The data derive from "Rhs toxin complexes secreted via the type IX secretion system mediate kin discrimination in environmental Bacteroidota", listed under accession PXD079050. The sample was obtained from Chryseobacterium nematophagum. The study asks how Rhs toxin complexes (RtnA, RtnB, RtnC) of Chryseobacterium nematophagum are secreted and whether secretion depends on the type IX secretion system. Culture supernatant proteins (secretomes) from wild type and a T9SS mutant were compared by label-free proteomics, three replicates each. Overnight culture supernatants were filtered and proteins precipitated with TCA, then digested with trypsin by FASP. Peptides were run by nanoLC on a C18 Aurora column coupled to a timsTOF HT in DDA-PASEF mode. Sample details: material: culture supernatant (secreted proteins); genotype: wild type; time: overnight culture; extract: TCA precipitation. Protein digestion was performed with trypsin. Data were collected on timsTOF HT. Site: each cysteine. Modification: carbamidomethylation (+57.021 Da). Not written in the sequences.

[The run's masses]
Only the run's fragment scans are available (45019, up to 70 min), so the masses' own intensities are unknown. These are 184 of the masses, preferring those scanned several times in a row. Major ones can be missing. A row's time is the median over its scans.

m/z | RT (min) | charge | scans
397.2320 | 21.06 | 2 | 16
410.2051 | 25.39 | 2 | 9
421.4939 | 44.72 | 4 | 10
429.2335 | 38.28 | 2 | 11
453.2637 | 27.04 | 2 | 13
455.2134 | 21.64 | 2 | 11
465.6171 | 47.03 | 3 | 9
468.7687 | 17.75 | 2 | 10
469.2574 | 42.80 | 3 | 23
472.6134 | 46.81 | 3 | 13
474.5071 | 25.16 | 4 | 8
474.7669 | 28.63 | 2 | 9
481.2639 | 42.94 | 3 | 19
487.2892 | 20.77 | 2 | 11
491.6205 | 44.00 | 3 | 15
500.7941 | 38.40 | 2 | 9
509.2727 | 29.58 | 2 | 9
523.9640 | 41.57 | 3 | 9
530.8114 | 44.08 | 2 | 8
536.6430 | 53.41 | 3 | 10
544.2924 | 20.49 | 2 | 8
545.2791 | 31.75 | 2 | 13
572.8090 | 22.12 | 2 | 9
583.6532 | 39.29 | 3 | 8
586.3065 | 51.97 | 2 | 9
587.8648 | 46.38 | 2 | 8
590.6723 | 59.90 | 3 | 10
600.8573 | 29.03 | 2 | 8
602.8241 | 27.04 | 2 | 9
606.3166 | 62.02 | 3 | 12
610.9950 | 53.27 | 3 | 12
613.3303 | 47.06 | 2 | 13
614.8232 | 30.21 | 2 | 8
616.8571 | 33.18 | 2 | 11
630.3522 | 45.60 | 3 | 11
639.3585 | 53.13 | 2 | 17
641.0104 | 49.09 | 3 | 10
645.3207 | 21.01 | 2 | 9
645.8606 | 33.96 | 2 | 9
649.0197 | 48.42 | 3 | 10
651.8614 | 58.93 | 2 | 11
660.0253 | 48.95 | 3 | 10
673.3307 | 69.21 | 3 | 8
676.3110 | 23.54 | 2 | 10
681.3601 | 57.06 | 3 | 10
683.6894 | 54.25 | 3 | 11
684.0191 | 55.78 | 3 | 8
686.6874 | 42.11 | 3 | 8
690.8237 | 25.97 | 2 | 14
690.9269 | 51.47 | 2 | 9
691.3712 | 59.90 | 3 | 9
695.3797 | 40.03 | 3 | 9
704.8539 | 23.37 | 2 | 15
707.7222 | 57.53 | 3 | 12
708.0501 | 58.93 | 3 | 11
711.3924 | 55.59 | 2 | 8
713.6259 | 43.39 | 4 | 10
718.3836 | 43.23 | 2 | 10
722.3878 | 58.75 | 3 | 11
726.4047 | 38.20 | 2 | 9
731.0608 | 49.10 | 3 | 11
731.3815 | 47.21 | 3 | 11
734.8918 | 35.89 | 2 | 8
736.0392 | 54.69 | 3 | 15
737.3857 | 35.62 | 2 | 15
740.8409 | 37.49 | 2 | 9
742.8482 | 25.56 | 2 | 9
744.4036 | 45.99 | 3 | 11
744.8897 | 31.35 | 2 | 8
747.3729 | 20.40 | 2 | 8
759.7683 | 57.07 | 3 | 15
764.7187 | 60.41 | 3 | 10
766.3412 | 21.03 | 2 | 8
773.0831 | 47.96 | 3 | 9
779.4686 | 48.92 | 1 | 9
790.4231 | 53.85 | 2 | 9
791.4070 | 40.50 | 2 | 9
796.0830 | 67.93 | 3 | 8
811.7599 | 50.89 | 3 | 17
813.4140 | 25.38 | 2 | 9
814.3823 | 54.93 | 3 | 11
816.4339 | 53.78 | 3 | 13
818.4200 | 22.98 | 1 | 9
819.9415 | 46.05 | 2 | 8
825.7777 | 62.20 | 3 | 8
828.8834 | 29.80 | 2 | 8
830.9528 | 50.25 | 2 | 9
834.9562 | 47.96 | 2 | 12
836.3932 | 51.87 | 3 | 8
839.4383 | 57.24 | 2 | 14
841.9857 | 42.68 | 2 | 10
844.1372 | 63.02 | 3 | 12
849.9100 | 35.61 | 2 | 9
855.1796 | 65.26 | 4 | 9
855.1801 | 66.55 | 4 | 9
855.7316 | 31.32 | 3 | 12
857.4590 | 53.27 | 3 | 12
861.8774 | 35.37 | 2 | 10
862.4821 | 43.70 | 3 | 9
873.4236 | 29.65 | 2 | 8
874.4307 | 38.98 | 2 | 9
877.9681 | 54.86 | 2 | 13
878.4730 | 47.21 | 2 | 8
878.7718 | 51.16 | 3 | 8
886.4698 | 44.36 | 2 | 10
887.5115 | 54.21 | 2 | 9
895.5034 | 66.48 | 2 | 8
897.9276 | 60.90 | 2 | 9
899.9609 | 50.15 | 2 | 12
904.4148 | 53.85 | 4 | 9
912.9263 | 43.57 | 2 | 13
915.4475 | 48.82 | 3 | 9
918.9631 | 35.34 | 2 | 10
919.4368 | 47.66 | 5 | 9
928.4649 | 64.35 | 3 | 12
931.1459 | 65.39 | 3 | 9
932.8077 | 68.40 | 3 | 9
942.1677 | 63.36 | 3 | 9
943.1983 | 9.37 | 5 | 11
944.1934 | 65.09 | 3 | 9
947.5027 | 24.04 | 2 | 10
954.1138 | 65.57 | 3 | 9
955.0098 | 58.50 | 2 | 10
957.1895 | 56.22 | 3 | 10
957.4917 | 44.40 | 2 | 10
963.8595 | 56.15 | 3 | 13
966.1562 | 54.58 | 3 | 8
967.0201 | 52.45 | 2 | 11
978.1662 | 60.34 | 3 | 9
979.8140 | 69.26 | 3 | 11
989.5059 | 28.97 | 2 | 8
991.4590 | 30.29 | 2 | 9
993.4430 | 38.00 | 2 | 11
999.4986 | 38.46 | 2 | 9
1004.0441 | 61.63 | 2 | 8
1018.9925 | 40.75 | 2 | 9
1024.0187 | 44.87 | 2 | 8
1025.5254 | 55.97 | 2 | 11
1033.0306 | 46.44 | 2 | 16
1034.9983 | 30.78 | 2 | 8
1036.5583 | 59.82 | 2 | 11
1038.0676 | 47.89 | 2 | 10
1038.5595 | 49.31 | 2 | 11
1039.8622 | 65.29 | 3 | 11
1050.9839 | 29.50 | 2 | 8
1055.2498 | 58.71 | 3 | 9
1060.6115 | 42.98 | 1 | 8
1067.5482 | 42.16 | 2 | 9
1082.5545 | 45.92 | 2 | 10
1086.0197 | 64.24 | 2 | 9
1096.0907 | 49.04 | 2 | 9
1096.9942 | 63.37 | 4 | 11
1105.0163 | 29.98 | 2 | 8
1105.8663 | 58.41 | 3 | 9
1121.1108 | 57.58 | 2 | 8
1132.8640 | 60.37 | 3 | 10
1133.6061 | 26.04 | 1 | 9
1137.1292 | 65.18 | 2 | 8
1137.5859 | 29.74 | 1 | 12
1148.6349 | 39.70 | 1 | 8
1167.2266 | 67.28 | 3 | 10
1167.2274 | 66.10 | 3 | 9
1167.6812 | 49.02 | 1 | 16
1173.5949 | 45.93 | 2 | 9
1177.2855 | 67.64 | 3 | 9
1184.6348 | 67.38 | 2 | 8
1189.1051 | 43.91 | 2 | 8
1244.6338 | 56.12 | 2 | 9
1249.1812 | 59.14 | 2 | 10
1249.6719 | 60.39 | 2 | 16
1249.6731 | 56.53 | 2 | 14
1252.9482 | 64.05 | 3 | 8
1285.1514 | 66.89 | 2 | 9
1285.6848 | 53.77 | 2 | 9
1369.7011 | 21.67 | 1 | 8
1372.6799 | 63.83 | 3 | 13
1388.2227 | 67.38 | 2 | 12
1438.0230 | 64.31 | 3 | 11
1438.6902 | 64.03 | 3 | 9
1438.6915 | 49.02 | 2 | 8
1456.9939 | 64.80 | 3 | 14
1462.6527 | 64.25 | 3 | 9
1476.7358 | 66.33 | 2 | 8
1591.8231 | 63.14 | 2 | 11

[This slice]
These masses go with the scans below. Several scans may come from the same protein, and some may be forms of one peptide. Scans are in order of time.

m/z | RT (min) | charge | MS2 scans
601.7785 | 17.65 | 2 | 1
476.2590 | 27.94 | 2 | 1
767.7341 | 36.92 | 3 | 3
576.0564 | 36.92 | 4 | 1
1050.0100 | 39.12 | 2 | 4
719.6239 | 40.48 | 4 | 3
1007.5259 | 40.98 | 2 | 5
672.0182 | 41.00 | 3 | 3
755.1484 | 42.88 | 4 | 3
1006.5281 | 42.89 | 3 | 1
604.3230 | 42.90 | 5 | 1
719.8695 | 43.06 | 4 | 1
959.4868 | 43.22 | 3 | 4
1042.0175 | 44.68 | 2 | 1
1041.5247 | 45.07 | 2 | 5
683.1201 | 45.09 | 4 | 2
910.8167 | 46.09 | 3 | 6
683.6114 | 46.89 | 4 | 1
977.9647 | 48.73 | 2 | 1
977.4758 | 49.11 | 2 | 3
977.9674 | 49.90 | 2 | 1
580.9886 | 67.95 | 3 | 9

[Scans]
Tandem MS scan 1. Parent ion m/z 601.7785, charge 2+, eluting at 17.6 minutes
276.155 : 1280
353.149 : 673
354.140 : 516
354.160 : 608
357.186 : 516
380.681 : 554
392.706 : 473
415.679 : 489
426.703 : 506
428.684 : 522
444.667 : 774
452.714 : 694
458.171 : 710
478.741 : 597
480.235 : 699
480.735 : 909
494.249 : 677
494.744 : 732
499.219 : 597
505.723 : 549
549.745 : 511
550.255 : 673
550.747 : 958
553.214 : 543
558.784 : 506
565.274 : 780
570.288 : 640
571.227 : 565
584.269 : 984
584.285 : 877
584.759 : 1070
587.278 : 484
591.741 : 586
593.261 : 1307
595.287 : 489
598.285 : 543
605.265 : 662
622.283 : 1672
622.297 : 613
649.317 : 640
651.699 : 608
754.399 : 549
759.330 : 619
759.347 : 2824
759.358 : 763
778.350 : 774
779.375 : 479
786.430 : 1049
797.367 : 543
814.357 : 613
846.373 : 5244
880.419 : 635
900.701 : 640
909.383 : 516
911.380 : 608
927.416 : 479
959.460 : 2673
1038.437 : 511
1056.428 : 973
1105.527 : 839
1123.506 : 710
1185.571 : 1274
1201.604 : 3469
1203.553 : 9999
Match: NELSHQSMEK
Confidence: confident
Labelled peaks: 276.155: y_2; 480.235: y_8 2+; 593.261: p-NH3 2+; 605.265: y_5-NH3; 622.283: y_5; 759.347: y_6; 778.350: b_7-H2O; 846.373: y_7; 909.383: b_8-H2O; 927.416: b_8; 959.460: y_8; 1038.437: b_9-H2O; 1056.428: b_9

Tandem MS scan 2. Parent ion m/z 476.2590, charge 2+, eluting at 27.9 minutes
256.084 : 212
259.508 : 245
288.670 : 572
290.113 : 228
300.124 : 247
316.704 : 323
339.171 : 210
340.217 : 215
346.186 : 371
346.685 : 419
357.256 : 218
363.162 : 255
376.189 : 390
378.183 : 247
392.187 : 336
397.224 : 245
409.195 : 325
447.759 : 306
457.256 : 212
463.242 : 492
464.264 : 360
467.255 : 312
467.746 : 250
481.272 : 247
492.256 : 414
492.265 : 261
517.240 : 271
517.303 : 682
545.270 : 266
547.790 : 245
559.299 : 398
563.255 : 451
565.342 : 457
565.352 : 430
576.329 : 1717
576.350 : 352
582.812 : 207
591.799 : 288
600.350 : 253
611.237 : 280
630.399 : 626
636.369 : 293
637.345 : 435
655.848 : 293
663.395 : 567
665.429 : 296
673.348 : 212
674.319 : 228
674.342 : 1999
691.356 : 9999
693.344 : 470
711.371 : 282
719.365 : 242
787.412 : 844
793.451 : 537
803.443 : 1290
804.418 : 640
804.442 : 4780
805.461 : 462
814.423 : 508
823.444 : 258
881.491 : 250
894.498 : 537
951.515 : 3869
Match: FLDIRCK
Confidence: fairly confident
Labelled peaks: 288.670: y_4 2+; 290.113: y_2-NH3; 346.186: y_5 2+; 376.189: b_3; 463.242: y_3; 467.255: p-H2O 2+; 467.746: p-NH3 2+; 559.299: y_4-NH3; 576.329: y_4; 673.348: y_5-H2O; 674.319: y_5-NH3; 691.356: y_5; 787.412: y_6-NH3; 804.442: y_6; 951.515: p

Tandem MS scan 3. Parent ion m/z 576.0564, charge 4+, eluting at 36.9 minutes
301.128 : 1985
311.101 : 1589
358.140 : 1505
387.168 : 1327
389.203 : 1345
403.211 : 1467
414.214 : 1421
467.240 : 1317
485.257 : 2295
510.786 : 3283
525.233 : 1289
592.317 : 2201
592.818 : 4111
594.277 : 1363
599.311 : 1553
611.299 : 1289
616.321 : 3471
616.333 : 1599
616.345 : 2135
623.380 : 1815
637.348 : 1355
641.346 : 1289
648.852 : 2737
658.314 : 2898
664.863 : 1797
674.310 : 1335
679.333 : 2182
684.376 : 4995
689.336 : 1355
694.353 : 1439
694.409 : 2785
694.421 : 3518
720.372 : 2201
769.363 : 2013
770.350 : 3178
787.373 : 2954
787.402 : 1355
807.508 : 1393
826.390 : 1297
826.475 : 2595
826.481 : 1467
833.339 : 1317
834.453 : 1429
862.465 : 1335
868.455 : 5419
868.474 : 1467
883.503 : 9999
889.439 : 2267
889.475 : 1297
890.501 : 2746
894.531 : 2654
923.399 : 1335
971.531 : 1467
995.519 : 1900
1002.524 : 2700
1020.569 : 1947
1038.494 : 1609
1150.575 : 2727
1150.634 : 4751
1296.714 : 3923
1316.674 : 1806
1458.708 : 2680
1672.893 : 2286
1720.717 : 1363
Match: CKVIDNGFAIYHGPINQNLK
Confidence: fairly confident
Labelled peaks: 414.214: internal-IYH; 510.786: y_9 2+; 592.317: y_10 2+; 599.311: y_5-NH3; 616.321: b_5; 616.345: y_5; 648.852: y_11 2+; 684.376: y_12 2+; 769.363: b_7-H2O; 770.350: b_7-NH3; 787.373: b_7; 826.481: y_7; 883.503: y_8; 1020.569: y_9; 1296.714: y_11; 1458.708: b_13-NH3

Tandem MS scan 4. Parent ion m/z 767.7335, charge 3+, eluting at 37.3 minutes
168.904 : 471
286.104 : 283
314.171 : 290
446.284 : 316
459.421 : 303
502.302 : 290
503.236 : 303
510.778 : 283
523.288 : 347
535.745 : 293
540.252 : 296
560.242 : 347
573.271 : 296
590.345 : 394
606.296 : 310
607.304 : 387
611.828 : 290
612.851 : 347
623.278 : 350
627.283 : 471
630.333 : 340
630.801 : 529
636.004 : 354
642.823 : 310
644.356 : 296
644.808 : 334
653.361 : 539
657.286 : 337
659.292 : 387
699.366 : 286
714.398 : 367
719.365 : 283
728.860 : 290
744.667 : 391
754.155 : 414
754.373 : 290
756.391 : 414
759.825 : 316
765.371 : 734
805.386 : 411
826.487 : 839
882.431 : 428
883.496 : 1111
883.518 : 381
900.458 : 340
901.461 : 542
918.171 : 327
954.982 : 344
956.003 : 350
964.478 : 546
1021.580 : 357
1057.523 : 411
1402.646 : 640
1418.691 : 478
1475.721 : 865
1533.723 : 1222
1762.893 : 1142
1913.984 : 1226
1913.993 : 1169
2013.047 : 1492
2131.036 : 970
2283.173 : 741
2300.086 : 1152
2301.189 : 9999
The same neutral mass as scan 3, in a different charge state and at about the same time. Shared peaks include scan 3's y_7, y_8 and y_9 2+.
Match: CKVIDNGFAIYHGPINQNLK
Confidence: fairly confident
Labelled peaks: 502.302: y_4; 503.236: b_9 2+; 510.778: y_9 2+; 826.487: y_7; 883.496: y_8; 900.458: b_16 2+; 964.478: b_17 2+; 1418.691: b_12; 1475.721: b_13; 1913.984: y_17; 2013.047: y_18; 2301.189: p

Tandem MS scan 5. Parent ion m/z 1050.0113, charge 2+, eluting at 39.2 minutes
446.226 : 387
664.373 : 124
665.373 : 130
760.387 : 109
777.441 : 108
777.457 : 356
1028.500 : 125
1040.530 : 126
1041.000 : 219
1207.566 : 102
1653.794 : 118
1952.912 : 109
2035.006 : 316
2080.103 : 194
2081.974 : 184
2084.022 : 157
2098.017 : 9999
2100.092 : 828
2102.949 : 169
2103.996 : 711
Match: KATSIYLN[Deamidated]NWM[Oxidation]SNIPDSK
Confidence: leaning
Not ruled out: KATSIYLNN[Deamidated]WM[Oxidation]SNIPDSK - doubtful
The doubt is over which residue is modified.
Labelled peaks (first sequence): 446.226: y_4; 664.373: b_6; 760.387: y_7; 777.457: b_7; 1041.000: p-H2O 2+; 1653.794: b_14; 1952.912: b_17

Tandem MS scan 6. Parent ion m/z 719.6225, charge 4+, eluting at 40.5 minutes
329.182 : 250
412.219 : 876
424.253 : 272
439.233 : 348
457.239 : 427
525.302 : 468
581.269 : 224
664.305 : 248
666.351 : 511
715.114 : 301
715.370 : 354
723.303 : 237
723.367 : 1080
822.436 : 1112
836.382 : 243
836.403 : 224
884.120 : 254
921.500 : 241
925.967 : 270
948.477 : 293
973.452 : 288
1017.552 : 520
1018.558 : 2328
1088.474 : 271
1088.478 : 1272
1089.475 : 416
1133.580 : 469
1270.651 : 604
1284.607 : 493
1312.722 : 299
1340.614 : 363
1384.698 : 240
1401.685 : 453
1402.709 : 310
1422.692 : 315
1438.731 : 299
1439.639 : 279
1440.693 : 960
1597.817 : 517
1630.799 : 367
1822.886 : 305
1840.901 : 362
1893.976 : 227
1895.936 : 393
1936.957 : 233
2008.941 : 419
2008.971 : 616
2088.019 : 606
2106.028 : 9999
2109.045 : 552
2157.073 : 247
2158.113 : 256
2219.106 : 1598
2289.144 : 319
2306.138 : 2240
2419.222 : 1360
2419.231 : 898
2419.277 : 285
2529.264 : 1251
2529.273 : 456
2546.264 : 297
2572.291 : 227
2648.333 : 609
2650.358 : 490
Match: NITQISIPGTHDSGALHDPVVGPSYTAK
Confidence: confident
Labelled peaks: 329.182: b_3; 439.233: b_4-H2O; 457.239: b_4; 666.351: y_6; 715.114: p-H2O 4+; 715.370: p-NH3 4+; 723.367: y_7; 822.436: y_8; 921.500: y_9; 1018.558: y_10; 1133.580: y_11; 1270.651: y_12; 1840.901: b_18-NH3; 1936.957: b_19-H2O; 2008.971: y_20; 2088.019: y_21-H2O; 2106.028: y_21; 2219.106: y_22; 2289.144: b_23-H2O; 2306.138: y_23; 2419.222: y_24; 2529.273: y_25-H2O; 2648.333: y_26

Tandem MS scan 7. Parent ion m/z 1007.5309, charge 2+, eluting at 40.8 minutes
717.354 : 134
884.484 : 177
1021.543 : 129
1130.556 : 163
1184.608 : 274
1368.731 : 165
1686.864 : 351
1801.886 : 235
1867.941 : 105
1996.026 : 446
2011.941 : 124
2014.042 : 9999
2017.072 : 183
Match: VIDNGFAIYHGPINQ[Deamidated]NLK
Confidence: tentative
Not ruled out: VIDNGFAIYHGPIN[Deamidated]QNLK - doubtful; VIDNGFAIYHGPINQN[Deamidated]LK - doubtful
The doubt is over which residue is modified.
Labelled peaks (first sequence): 717.354: b_7; 884.484: y_8; 1021.543: y_9; 1130.556: b_10; 1184.608: y_10; 1368.731: y_12; 1686.864: y_15; 1801.886: y_16; 1867.941: b_17; 2014.042: p

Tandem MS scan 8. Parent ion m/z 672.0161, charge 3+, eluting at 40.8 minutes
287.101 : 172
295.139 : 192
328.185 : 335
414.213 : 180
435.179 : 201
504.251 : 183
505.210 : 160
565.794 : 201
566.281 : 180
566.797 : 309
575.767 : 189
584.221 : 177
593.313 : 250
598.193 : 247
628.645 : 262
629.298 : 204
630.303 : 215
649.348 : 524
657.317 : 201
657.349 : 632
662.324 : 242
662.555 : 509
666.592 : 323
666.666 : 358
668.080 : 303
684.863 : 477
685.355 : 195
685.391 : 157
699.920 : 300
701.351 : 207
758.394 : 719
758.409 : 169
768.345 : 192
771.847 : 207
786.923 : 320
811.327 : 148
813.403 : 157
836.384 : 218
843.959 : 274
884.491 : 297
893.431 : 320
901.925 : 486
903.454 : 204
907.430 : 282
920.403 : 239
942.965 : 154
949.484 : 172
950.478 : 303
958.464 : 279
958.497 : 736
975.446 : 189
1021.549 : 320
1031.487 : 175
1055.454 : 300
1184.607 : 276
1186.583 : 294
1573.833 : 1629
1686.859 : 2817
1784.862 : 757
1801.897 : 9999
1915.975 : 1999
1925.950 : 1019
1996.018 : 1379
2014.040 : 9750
Match: VIDNGFAIYHGPINQ[Deamidated]NLK
Confidence: tentative
Not ruled out: VIDNGFAIYHGPIN[Deamidated]QNLK - doubtful; VIDNGFAIYHGPINQN[Deamidated]LK - doubtful
The doubt is over which residue is modified.
Labelled peaks (first sequence): 287.101: internal-DNG; 328.185: b_3; 414.213: internal-IYH; 565.794: b_10 2+; 629.298: b_6-NH3; 649.348: y_11 2+; 684.863: y_12 2+; 758.394: y_13 2+; 786.923: y_14 2+; 813.403: b_8-NH3; 884.491: y_8; 949.484: y_17-NH3 2+; 1021.549: y_9; 1184.607: y_10; 1686.859: y_15; 1784.862: y_16-NH3; 1801.897: y_16; 2014.040: p

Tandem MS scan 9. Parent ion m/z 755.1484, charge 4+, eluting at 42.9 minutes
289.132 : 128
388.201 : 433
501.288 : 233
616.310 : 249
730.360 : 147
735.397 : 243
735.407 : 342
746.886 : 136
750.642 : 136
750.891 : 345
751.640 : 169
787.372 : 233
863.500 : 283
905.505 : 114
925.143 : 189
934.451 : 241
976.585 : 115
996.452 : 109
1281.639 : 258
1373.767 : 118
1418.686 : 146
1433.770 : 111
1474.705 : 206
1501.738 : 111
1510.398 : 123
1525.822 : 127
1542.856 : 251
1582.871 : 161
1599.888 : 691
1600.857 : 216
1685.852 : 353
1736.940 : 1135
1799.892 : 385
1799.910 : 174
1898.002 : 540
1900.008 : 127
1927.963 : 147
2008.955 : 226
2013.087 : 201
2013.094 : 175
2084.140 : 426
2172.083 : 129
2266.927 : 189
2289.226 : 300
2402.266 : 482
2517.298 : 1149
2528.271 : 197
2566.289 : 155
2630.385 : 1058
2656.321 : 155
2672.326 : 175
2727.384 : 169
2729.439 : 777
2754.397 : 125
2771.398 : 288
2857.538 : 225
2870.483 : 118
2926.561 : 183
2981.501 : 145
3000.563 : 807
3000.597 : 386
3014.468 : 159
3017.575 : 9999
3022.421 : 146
Against scan 3, the neutral mass is about 716.37 Da heavier. Shared peaks include scan 3's b_5 and b_7. Moved by the same mass: that scan's y_7 to 1542.856 (y_13 here), y_8 to 1599.888 (y_14 here), y_9 to 1736.940 (y_15 here), y_11 to 2013.094 (y_17 here).
Match: CKVIDNGFAIYHGPINQNLKFENVVK
Confidence: confident
Labelled peaks: 289.132: b_2; 388.201: b_3; 501.288: b_4; 616.310: b_5; 730.360: b_6; 735.407: y_6; 750.642: p-H2O 4+; 750.891: p-NH3 4+; 787.372: b_7; 863.500: y_7; 934.451: b_8; 976.585: y_8; 1281.639: b_11; 1418.686: b_12; 1525.822: y_13-NH3; 1542.856: y_13; 1582.871: y_14-NH3; 1599.888: y_14; 1685.852: b_15; 1736.940: y_15; 1799.892: b_16; 1900.008: y_16; 1927.963: b_17; 2013.094: y_17; 2084.140: y_18; 2402.266: y_21; 2517.298: y_22; 2630.385: y_23; 2656.321: b_23-NH3; 2729.439: y_24; 2754.397: b_24-H2O; 2857.538: y_25; 3017.575: p

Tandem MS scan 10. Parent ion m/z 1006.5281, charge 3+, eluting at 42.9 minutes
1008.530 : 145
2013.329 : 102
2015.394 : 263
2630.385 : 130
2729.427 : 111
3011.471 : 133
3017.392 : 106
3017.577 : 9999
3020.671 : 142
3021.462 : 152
Match: CKVIDNGFAIYHGPINQNLKFENVVK
Confidence: tentative
Labelled peaks: 2630.385: y_23; 2729.427: y_24; 3017.577: p

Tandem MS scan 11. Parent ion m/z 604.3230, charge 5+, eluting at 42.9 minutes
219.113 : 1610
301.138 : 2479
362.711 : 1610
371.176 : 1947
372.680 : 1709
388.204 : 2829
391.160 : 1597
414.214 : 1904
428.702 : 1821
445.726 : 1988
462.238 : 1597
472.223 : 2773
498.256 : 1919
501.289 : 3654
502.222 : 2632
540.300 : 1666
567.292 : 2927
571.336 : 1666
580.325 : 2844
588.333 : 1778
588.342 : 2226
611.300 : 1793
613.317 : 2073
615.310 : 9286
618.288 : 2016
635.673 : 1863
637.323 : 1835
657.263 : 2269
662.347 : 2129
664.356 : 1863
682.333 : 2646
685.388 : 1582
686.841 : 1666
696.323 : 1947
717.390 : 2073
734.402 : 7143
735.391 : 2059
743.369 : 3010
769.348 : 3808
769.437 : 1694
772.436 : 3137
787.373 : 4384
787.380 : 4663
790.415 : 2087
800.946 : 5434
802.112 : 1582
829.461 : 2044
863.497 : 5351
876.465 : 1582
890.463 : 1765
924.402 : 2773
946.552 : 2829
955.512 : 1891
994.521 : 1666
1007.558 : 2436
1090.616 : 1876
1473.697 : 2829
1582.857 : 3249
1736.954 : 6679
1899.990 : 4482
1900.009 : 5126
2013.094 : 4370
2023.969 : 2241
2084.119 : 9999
Same neutral mass as scan 9, at another charge and at about the same time. Shared peaks include scan 9's b_4, b_7, y_6, y_7, y_15, y_16, y_17 and y_18.
Match: CKVIDNGFAIYHGPINQNLKFENVVK
Confidence: fairly confident
Labelled peaks: 371.176: b_3-NH3; 388.204: b_3; 391.160: internal-FEN; 414.214: internal-IYH; 501.289: b_4; 567.292: internal-PINQN; 588.333: y_5; 717.390: y_6-H2O; 735.391: y_6; 787.373: b_7; 863.497: y_7; 1090.616: y_9; 1582.857: y_14-NH3; 1736.954: y_15; 1900.009: y_16; 2013.094: y_17; 2023.969: b_18-H2O; 2084.119: y_18

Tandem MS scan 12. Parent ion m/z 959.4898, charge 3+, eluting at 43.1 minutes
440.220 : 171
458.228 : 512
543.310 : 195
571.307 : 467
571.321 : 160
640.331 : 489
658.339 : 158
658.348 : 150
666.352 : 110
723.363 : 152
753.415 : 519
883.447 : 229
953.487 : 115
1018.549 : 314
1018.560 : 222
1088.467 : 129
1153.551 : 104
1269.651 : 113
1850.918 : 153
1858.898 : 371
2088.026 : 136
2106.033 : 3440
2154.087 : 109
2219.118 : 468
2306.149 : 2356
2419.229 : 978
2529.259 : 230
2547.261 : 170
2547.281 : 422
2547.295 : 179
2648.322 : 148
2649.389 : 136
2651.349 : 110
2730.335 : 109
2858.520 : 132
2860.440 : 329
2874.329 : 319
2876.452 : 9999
Relative to scan 6, this peptide measures about 0.99 Da heavier. Shared peaks include scan 6's y_6, y_7, y_10, y_21, y_22, y_23, y_24 and y_26. Shifted by that mass: that scan's b_4 to 458.228.
Match: N[Deamidated]ITQISIPGTHDSGALHDPVVGPSYTAK
Confidence: leaning
Not ruled out: NITQ[Deamidated]ISIPGTHDSGALHDPVVGPSYTAK - doubtful
The doubt is over which residue is modified.
Labelled peaks (first sequence): 440.220: b_4-H2O; 458.228: b_4; 571.307: b_5; 640.331: b_6-H2O; 658.339: b_6; 666.352: y_6; 723.363: y_7; 753.415: b_7-H2O; 883.447: y_26 3+; 953.487: p-H2O 3+; 1018.560: y_10; 1850.918: y_18; 1858.898: b_18; 2088.026: y_21-H2O; 2106.033: y_21; 2154.087: b_21; 2219.118: y_22; 2306.149: y_23; 2419.229: y_24; 2529.259: y_25-H2O; 2547.281: y_25; 2648.322: y_26; 2730.335: b_27; 2876.452: p

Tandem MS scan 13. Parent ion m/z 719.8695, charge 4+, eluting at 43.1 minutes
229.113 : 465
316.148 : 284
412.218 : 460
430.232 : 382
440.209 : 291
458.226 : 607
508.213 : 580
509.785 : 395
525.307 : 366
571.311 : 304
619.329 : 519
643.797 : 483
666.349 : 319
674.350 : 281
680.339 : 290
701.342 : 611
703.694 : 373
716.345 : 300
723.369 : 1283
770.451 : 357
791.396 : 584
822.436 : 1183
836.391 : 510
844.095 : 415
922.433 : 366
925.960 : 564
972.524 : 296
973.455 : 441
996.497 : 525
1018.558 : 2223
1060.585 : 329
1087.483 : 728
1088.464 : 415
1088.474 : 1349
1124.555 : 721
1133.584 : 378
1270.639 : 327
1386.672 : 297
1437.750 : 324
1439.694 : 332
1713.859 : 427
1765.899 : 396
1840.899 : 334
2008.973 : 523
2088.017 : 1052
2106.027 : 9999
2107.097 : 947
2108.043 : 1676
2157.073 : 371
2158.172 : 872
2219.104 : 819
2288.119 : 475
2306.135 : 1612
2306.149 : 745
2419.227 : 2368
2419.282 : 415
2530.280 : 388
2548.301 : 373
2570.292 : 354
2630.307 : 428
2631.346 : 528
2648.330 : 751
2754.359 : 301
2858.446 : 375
Against scan 6, this peptide measures about 0.99 Da heavier. The peaks in common include that scan's y_11, y_12, y_20, y_21, y_22, y_23, y_24 and y_26. Shifted by that mass: that scan's b_4 to 458.226.
Match: N[Deamidated]ITQISIPGTHDSGALHDPVVGPSYTAK
Confidence: tentative
Not ruled out: NITQ[Deamidated]ISIPGTHDSGALHDPVVGPSYTAK - doubtful
The doubt is over which residue is modified.
Labelled peaks (first sequence): 430.232: a_4; 440.209: b_4-H2O; 458.226: b_4; 508.213: internal-PGTHD; 509.785: y_10 2+; 571.311: b_5; 666.349: y_6; 723.369: y_7; 791.396: y_16-NH3 2+; 822.436: y_8; 925.960: y_18 2+; 1018.558: y_10; 1133.584: y_11; 1270.639: y_12; 1437.750: y_14-NH3; 1713.859: y_17; 1840.899: b_18-H2O; 2008.973: y_20; 2088.017: y_21-H2O; 2106.027: y_21; 2219.104: y_22; 2288.119: y_23-H2O; 2306.135: y_23; 2419.227: y_24; 2530.280: y_25-NH3; 2630.307: y_26-H2O; 2648.330: y_26

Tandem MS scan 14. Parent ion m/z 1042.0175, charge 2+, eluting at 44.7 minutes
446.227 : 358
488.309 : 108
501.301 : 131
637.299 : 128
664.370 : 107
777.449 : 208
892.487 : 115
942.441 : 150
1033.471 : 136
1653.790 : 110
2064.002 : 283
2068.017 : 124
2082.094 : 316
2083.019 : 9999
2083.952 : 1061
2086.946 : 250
Match: KATSIYLN[Deamidated]NWMSNIPDSK
Confidence: leaning
Not ruled out: KATSIYLNNWMSN[Deamidated]IPDSK - doubtful
The doubt is over which residue is modified.
Labelled peaks (first sequence): 446.227: y_4; 501.301: b_5; 664.370: b_6; 777.449: b_7; 892.487: b_8; 942.441: y_16 2+; 2083.019: p

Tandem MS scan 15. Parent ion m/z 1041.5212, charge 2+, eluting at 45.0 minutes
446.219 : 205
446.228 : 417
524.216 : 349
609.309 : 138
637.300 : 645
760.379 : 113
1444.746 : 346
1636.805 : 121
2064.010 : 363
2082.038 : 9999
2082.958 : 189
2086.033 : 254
Match: KATSIYLNNWMSNIPDSK
Confidence: tentative
Labelled peaks: 446.228: y_4; 760.379: y_7; 1636.805: b_14; 2082.038: p

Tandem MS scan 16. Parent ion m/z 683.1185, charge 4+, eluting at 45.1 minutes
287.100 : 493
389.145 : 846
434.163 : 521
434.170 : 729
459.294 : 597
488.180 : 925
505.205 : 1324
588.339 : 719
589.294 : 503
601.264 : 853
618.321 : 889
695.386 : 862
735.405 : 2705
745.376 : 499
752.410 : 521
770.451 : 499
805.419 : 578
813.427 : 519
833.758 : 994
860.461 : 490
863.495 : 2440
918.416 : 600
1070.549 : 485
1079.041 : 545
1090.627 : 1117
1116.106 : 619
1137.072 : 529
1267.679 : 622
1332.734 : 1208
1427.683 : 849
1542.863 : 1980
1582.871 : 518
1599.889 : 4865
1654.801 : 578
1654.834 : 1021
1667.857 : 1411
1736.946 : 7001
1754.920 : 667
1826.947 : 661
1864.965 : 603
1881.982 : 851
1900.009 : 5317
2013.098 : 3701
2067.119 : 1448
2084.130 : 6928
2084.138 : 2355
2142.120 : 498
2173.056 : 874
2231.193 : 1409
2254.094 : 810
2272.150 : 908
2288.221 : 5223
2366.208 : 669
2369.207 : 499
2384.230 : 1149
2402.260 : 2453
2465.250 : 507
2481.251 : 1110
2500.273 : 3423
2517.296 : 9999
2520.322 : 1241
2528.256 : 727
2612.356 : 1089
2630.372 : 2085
Against scan 9, the neutral mass is about 288.12 Da lighter. The peaks in common include scan 9's y_14, y_15, y_16, y_17, y_18, y_21, y_22 and y_23.
Match: VIDNGFAIYHGPINQNLKFENVVK
Confidence: confident
Labelled peaks: 287.100: internal-DNG; 434.170: internal-DNGF; 459.294: y_4; 588.339: y_5; 695.386: y_18 3+; 735.405: y_6; 860.461: y_15-NH3 2+; 863.495: y_7; 1090.627: y_9; 1116.106: y_19 2+; 1332.734: y_11; 1542.863: y_13; 1582.871: y_14-NH3; 1599.889: y_14; 1736.946: y_15; 1881.982: y_16-H2O; 1900.009: y_16; 2013.098: y_17; 2067.119: y_18-NH3; 2084.130: y_18; 2142.120: b_19; 2231.193: y_19; 2288.221: y_20; 2384.230: y_21-H2O; 2402.260: y_21; 2500.273: y_22-NH3; 2517.296: y_22; 2612.356: y_23-H2O; 2630.372: y_23

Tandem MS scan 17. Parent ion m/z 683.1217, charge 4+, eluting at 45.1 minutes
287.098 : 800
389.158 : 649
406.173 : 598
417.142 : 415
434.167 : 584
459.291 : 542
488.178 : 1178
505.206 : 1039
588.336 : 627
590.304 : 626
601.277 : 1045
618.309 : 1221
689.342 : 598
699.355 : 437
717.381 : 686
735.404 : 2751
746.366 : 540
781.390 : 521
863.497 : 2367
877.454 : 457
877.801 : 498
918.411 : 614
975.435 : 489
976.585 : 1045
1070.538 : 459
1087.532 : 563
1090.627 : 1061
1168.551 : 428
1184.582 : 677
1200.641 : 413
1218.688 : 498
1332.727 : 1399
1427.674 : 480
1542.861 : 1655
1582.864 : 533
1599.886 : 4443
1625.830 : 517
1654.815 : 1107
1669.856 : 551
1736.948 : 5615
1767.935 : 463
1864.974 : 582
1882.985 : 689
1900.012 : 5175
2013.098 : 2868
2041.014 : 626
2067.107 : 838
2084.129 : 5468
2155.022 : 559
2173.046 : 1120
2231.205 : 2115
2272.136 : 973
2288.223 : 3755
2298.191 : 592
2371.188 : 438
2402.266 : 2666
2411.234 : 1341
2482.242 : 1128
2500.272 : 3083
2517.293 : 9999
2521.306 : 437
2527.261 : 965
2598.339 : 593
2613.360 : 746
Same precursor as scan 16 and at about the same time. The peaks in common include scan 16's y_15, y_16, y_17, y_18, y_19, y_20, y_21 and y_22.
Match: VIDNGFAIYHGPINQNLKFENVVK
Confidence: confident
Labelled peaks: 287.098: internal-DNG; 434.167: internal-DNGF; 459.291: y_4; 588.336: y_5; 735.404: y_6; 863.497: y_7; 976.585: y_8; 1090.627: y_9; 1184.582: b_21-NH3 2+; 1218.688: y_10; 1332.727: y_11; 1542.861: y_13; 1582.864: y_14-NH3; 1599.886: y_14; 1736.948: y_15; 1882.985: y_16-NH3; 1900.012: y_16; 2013.098: y_17; 2067.107: y_18-NH3; 2084.129: y_18; 2231.205: y_19; 2288.223: y_20; 2402.266: y_21; 2500.272: y_22-NH3; 2517.293: y_22; 2613.360: y_23-NH3

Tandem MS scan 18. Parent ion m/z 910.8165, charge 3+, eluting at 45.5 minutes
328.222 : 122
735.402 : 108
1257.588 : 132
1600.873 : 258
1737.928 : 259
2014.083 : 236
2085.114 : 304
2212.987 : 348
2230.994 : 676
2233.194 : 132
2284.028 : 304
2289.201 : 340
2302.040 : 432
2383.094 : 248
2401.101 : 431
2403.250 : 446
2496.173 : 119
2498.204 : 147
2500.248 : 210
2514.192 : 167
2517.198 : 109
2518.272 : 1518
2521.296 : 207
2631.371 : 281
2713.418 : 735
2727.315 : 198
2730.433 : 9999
Match: VIDNGFAIYHGPINQ[Deamidated]NLKFENVVK
Confidence: doubtful
Not ruled out: VIDNGFAIYHGPINQN[Deamidated]LKFENVVK - doubtful; VIDNGFAIYHGPIN[Deamidated]QNLKFENVVK - doubtful
The doubt is over which residue is modified.
Labelled peaks (first sequence): 328.222: y_3-NH3; 735.402: y_6; 1600.873: y_14; 1737.928: y_15; 2014.083: y_17; 2085.114: y_18; 2289.201: y_20; 2403.250: y_21; 2500.248: y_22-H2O; 2518.272: y_22; 2631.371: y_23; 2730.433: p

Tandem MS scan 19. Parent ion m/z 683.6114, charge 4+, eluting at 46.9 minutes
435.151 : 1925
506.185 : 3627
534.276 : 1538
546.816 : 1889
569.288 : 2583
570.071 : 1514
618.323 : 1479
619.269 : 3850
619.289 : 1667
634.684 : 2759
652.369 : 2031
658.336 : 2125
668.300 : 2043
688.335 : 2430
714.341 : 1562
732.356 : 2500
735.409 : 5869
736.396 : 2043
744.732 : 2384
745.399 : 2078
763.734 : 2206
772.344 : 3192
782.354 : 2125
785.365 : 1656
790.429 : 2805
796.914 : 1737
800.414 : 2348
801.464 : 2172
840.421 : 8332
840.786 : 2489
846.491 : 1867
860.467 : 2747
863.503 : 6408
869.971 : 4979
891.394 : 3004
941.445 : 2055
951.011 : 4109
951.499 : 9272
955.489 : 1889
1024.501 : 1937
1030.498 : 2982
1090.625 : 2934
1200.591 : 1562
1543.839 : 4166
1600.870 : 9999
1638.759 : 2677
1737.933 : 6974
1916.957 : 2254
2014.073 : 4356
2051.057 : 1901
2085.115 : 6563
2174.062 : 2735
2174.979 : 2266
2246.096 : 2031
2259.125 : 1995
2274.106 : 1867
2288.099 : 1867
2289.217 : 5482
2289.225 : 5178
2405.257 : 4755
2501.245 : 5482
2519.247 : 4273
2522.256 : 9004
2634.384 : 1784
Match: VIDN[Deamidated]GFAIYHGPINQ[Deamidated]NLKFENVVK
Confidence: tentative
Not ruled out: VIDN[Deamidated]GFAIYHGPIN[Deamidated]QNLKFENVVK - doubtful; VIDNGFAIYHGPIN[Deamidated]QNLKFENVVK as its M+1 isotope - doubtful; VIDNGFAIYHGPIN[Deamidated]Q[Deamidated]NLKFENVVK - doubtful
Labelled peaks (first sequence): 435.151: internal-DN[Deamidated]GF; 735.409: y_6; 744.732: y_19 3+; 763.734: y_20 3+; 840.421: y_22 3+; 860.467: y_15-H2O 2+; 863.503: y_7; 951.011: y_16 2+; 1090.625: y_9; 1543.839: y_13; 1600.870: y_14; 1737.933: y_15; 2014.073: y_17; 2085.115: y_18; 2289.217: y_20; 2501.245: y_22-H2O; 2519.247: y_22

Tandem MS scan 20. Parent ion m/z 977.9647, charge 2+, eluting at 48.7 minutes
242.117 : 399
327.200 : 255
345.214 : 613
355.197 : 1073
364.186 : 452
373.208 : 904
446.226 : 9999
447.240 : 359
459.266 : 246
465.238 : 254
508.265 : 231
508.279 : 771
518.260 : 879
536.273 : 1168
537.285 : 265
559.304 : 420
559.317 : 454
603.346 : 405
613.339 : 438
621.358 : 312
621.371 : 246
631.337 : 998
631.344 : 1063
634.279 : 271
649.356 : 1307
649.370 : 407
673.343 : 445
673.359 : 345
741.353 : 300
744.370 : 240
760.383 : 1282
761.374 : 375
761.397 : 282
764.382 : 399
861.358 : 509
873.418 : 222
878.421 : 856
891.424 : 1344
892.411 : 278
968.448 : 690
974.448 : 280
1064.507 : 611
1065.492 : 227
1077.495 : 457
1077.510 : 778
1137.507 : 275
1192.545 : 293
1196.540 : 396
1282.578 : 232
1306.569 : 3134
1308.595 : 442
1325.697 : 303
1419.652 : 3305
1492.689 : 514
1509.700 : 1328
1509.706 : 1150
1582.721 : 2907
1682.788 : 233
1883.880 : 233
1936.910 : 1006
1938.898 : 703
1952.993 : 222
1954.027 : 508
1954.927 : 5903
Match: ATSIYLN[Deamidated]NWMSNIPDSK
Confidence: tentative
Not ruled out: ATSIYLNN[Deamidated]WMSNIPDSK - tentative
The doubt is over which residue is modified.
Labelled peaks (first sequence): 242.117: b_3-H2O; 345.214: a_4; 355.197: b_4-H2O; 364.186: internal-SIY; 373.208: b_4; 446.226: y_4; 465.238: internal-TSIY; 508.279: a_5; 518.260: b_5-H2O; 536.273: b_5; 559.304: y_5; 621.358: a_6; 631.344: b_6-H2O; 649.356: b_6; 673.359: y_6; 760.383: y_7; 764.382: b_7; 873.418: y_8-H2O; 878.421: b_8; 891.424: y_8; 1064.507: b_9; 1077.510: y_9; 1282.578: b_11; 1306.569: y_11; 1419.652: y_12; 1492.689: b_13-NH3; 1509.706: b_13; 1582.721: y_13; 1883.880: y_16; 1954.927: p

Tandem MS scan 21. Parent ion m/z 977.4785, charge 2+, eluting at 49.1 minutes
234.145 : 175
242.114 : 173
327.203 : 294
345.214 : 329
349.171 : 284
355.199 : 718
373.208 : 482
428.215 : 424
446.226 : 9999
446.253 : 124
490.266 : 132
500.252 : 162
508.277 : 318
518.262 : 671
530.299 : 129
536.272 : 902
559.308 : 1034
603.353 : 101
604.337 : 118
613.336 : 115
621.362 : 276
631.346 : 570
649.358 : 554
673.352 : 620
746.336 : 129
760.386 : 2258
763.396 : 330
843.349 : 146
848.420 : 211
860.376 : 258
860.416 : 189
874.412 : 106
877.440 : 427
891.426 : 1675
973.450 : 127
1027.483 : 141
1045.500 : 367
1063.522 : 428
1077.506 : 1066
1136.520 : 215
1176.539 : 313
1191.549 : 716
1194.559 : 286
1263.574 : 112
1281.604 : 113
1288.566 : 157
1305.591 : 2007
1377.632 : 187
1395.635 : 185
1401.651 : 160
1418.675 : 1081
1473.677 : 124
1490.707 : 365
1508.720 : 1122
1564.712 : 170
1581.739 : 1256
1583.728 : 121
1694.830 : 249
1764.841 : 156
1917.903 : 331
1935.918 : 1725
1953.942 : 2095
Match: ATSIYLNNWMSNIPDSK
Confidence: confident
Labelled peaks: 234.145: y_2; 242.114: b_3-H2O; 345.214: a_4; 349.171: y_3; 355.199: b_4-H2O; 373.208: b_4; 428.215: y_4-H2O; 446.226: y_4; 508.277: a_5; 518.262: b_5-H2O; 536.272: b_5; 559.308: y_5; 621.362: a_6; 631.346: b_6-H2O; 649.358: b_6; 673.352: y_6; 760.386: y_7; 763.396: b_7; 860.416: b_8-NH3; 877.440: b_8; 891.426: y_8; 1063.522: b_9; 1077.506: y_9; 1191.549: y_10; 1194.559: b_10; 1263.574: b_11-H2O; 1281.604: b_11; 1288.566: y_11-NH3; 1305.591: y_11; 1377.632: b_12-H2O; 1395.635: b_12; 1401.651: y_12-NH3; 1418.675: y_12; 1490.707: b_13-H2O; 1508.720: b_13; 1564.712: y_13-NH3; 1581.739: y_13; 1694.830: y_14; 1764.841: y_15-NH3; 1953.942: p

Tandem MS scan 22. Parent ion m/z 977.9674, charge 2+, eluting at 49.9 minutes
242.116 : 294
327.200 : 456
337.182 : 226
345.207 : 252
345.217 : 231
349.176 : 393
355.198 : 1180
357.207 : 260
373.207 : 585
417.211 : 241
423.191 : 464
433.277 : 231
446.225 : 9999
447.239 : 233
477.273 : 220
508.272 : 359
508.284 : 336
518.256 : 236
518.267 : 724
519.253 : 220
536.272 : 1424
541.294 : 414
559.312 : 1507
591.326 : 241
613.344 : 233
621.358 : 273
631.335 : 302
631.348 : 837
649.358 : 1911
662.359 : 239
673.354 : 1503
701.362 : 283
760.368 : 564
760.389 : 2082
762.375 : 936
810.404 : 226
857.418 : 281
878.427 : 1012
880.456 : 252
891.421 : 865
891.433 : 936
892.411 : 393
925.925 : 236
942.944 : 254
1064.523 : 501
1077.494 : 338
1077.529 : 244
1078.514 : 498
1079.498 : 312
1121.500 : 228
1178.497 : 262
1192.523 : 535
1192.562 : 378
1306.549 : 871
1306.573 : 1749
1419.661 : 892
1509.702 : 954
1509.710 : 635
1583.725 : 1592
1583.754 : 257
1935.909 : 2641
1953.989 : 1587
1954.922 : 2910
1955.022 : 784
Compared with scan 21, the neutral mass is about 0.98 Da heavier. The peaks in common include that scan's b_6, y_3, y_4, y_5, y_6, y_7, y_8 and y_9. Moved by the same mass: scan 21's b_8 to 878.427, b_9 to 1064.523, b_13 to 1509.702, y_10 to 1192.523, y_11 to 1306.573.
Match: ATSIYLNN[Deamidated]WMSNIPDSK
Confidence: fairly confident
Labelled peaks: 242.116: b_3-H2O; 345.217: a_4; 349.176: y_3; 355.198: b_4-H2O; 373.207: b_4; 446.225: y_4; 477.273: internal-SIYL; 518.256: b_5-H2O; 536.272: b_5; 541.294: y_5-H2O; 559.312: y_5; 621.358: a_6; 631.348: b_6-H2O; 649.358: b_6; 673.354: y_6; 760.389: y_7; 878.427: b_8; 891.421: y_8; 1064.523: b_9; 1077.494: y_9; 1178.497: b_10-NH3; 1192.523: y_10; 1306.573: y_11; 1419.661: y_12; 1509.702: b_13; 1954.922: p

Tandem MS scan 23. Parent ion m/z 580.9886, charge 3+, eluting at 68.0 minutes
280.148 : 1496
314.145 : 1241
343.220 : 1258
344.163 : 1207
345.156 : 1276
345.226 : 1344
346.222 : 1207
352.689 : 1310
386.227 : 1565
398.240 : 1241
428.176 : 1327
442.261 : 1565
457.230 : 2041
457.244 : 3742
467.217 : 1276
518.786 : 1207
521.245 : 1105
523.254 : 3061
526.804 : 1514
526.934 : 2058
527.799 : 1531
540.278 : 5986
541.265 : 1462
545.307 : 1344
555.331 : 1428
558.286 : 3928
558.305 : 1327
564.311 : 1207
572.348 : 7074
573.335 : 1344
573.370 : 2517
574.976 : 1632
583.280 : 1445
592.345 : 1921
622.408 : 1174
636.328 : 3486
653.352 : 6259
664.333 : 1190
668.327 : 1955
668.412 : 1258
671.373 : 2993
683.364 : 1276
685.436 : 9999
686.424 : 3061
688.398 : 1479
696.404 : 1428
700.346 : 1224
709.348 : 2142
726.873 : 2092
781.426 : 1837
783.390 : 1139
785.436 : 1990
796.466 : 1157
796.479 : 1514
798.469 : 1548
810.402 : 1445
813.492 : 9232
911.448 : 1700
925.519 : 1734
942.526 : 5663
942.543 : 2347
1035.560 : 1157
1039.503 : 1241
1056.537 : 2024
Match: TQNLTIQEQLNIGIR
Confidence: confident
Labelled peaks: 343.220: y_6 2+; 344.163: b_3; 345.226: y_3; 398.240: internal-LNIG; 457.244: b_4; 526.804: y_9-H2O 2+; 540.278: b_5-H2O; 541.265: b_5-NH3; 555.331: y_5-NH3; 558.286: b_5; 572.348: y_5; 592.345: y_10 2+; 653.352: b_6-H2O; 668.412: y_6-NH3; 671.373: b_6; 685.436: y_6; 781.426: b_7-H2O; 796.466: y_7-NH3; 813.492: y_7; 911.448: b_8-NH3; 925.519: y_8-NH3; 942.543: y_8; 1039.503: b_9-NH3; 1056.537: b_9

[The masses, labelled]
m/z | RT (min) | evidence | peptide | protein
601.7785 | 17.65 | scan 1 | NELSHQSMEK | 1-phosphatidylinositol phosphodiesterase (A0A3M7LGE2)
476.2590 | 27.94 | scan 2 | FLDIRCK | 1-phosphatidylinositol phosphodiesterase (A0A3M7LGE2)
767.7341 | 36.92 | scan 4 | CKVIDNGFAIYHGPINQNLK | 1-phosphatidylinositol phosphodiesterase (A0A3M7LGE2)
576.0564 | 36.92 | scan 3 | CKVIDNGFAIYHGPINQNLK | 1-phosphatidylinositol phosphodiesterase (A0A3M7LGE2)
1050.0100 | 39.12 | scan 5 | KATSIYLN[Deamidated]NWM[Oxidation]SNIPDSK (site uncertain) | 1-phosphatidylinositol phosphodiesterase (A0A3M7LGE2)
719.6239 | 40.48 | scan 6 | NITQISIPGTHDSGALHDPVVGPSYTAK | 1-phosphatidylinositol phosphodiesterase (A0A3M7LGE2)
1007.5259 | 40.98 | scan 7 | VIDNGFAIYHGPINQ[Deamidated]NLK (site uncertain) | 1-phosphatidylinositol phosphodiesterase (A0A3M7LGE2)
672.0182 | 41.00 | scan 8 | VIDNGFAIYHGPINQ[Deamidated]NLK (site uncertain) | 1-phosphatidylinositol phosphodiesterase (A0A3M7LGE2)
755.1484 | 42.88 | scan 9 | CKVIDNGFAIYHGPINQNLKFENVVK | 1-phosphatidylinositol phosphodiesterase (A0A3M7LGE2)
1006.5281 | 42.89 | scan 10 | CKVIDNGFAIYHGPINQNLKFENVVK (uncertain) | 1-phosphatidylinositol phosphodiesterase (A0A3M7LGE2), if the peptide is right
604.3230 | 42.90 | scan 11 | CKVIDNGFAIYHGPINQNLKFENVVK | 1-phosphatidylinositol phosphodiesterase (A0A3M7LGE2)
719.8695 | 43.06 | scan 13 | N[Deamidated]ITQISIPGTHDSGALHDPVVGPSYTAK (site uncertain) | 1-phosphatidylinositol phosphodiesterase (A0A3M7LGE2)
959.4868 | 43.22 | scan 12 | N[Deamidated]ITQISIPGTHDSGALHDPVVGPSYTAK (site uncertain) | 1-phosphatidylinositol phosphodiesterase (A0A3M7LGE2)
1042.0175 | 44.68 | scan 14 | KATSIYLN[Deamidated]NWMSNIPDSK (uncertain) | 1-phosphatidylinositol phosphodiesterase (A0A3M7LGE2), if the peptide is right
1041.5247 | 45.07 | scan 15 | KATSIYLNNWMSNIPDSK (uncertain) | 1-phosphatidylinositol phosphodiesterase (A0A3M7LGE2), if the peptide is right
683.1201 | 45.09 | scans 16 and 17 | VIDNGFAIYHGPINQNLKFENVVK | 1-phosphatidylinositol phosphodiesterase (A0A3M7LGE2)
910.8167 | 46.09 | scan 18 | VIDNGFAIYHGPINQ[Deamidated]NLKFENVVK (site uncertain) | 1-phosphatidylinositol phosphodiesterase (A0A3M7LGE2)
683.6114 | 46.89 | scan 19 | VIDN[Deamidated]GFAIYHGPINQ[Deamidated]NLKFENVVK (modification uncertain) | 1-phosphatidylinositol phosphodiesterase (A0A3M7LGE2)
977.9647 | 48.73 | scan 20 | ATSIYLN[Deamidated]NWMSNIPDSK (site uncertain) | 1-phosphatidylinositol phosphodiesterase (A0A3M7LGE2)
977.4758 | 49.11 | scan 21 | ATSIYLNNWMSNIPDSK | 1-phosphatidylinositol phosphodiesterase (A0A3M7LGE2)
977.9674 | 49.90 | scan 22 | ATSIYLNN[Deamidated]WMSNIPDSK | 1-phosphatidylinositol phosphodiesterase (A0A3M7LGE2)
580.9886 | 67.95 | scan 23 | TQNLTIQEQLNIGIR | 1-phosphatidylinositol phosphodiesterase (A0A3M7LGE2)

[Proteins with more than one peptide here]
- Scans 1, 2, 3, 4, 5, 6, 7, 8, 9, 11, 12, 13, 16, 17, 18, 19, 20, 21, 22 and 23: 10 peptides of 1-phosphatidylinositol phosphodiesterase (D1632_04085, A0A3M7LGE2). These scans cover residues 32-133 of its 331 residues. Scans 10, 14 and 15 may belong here too.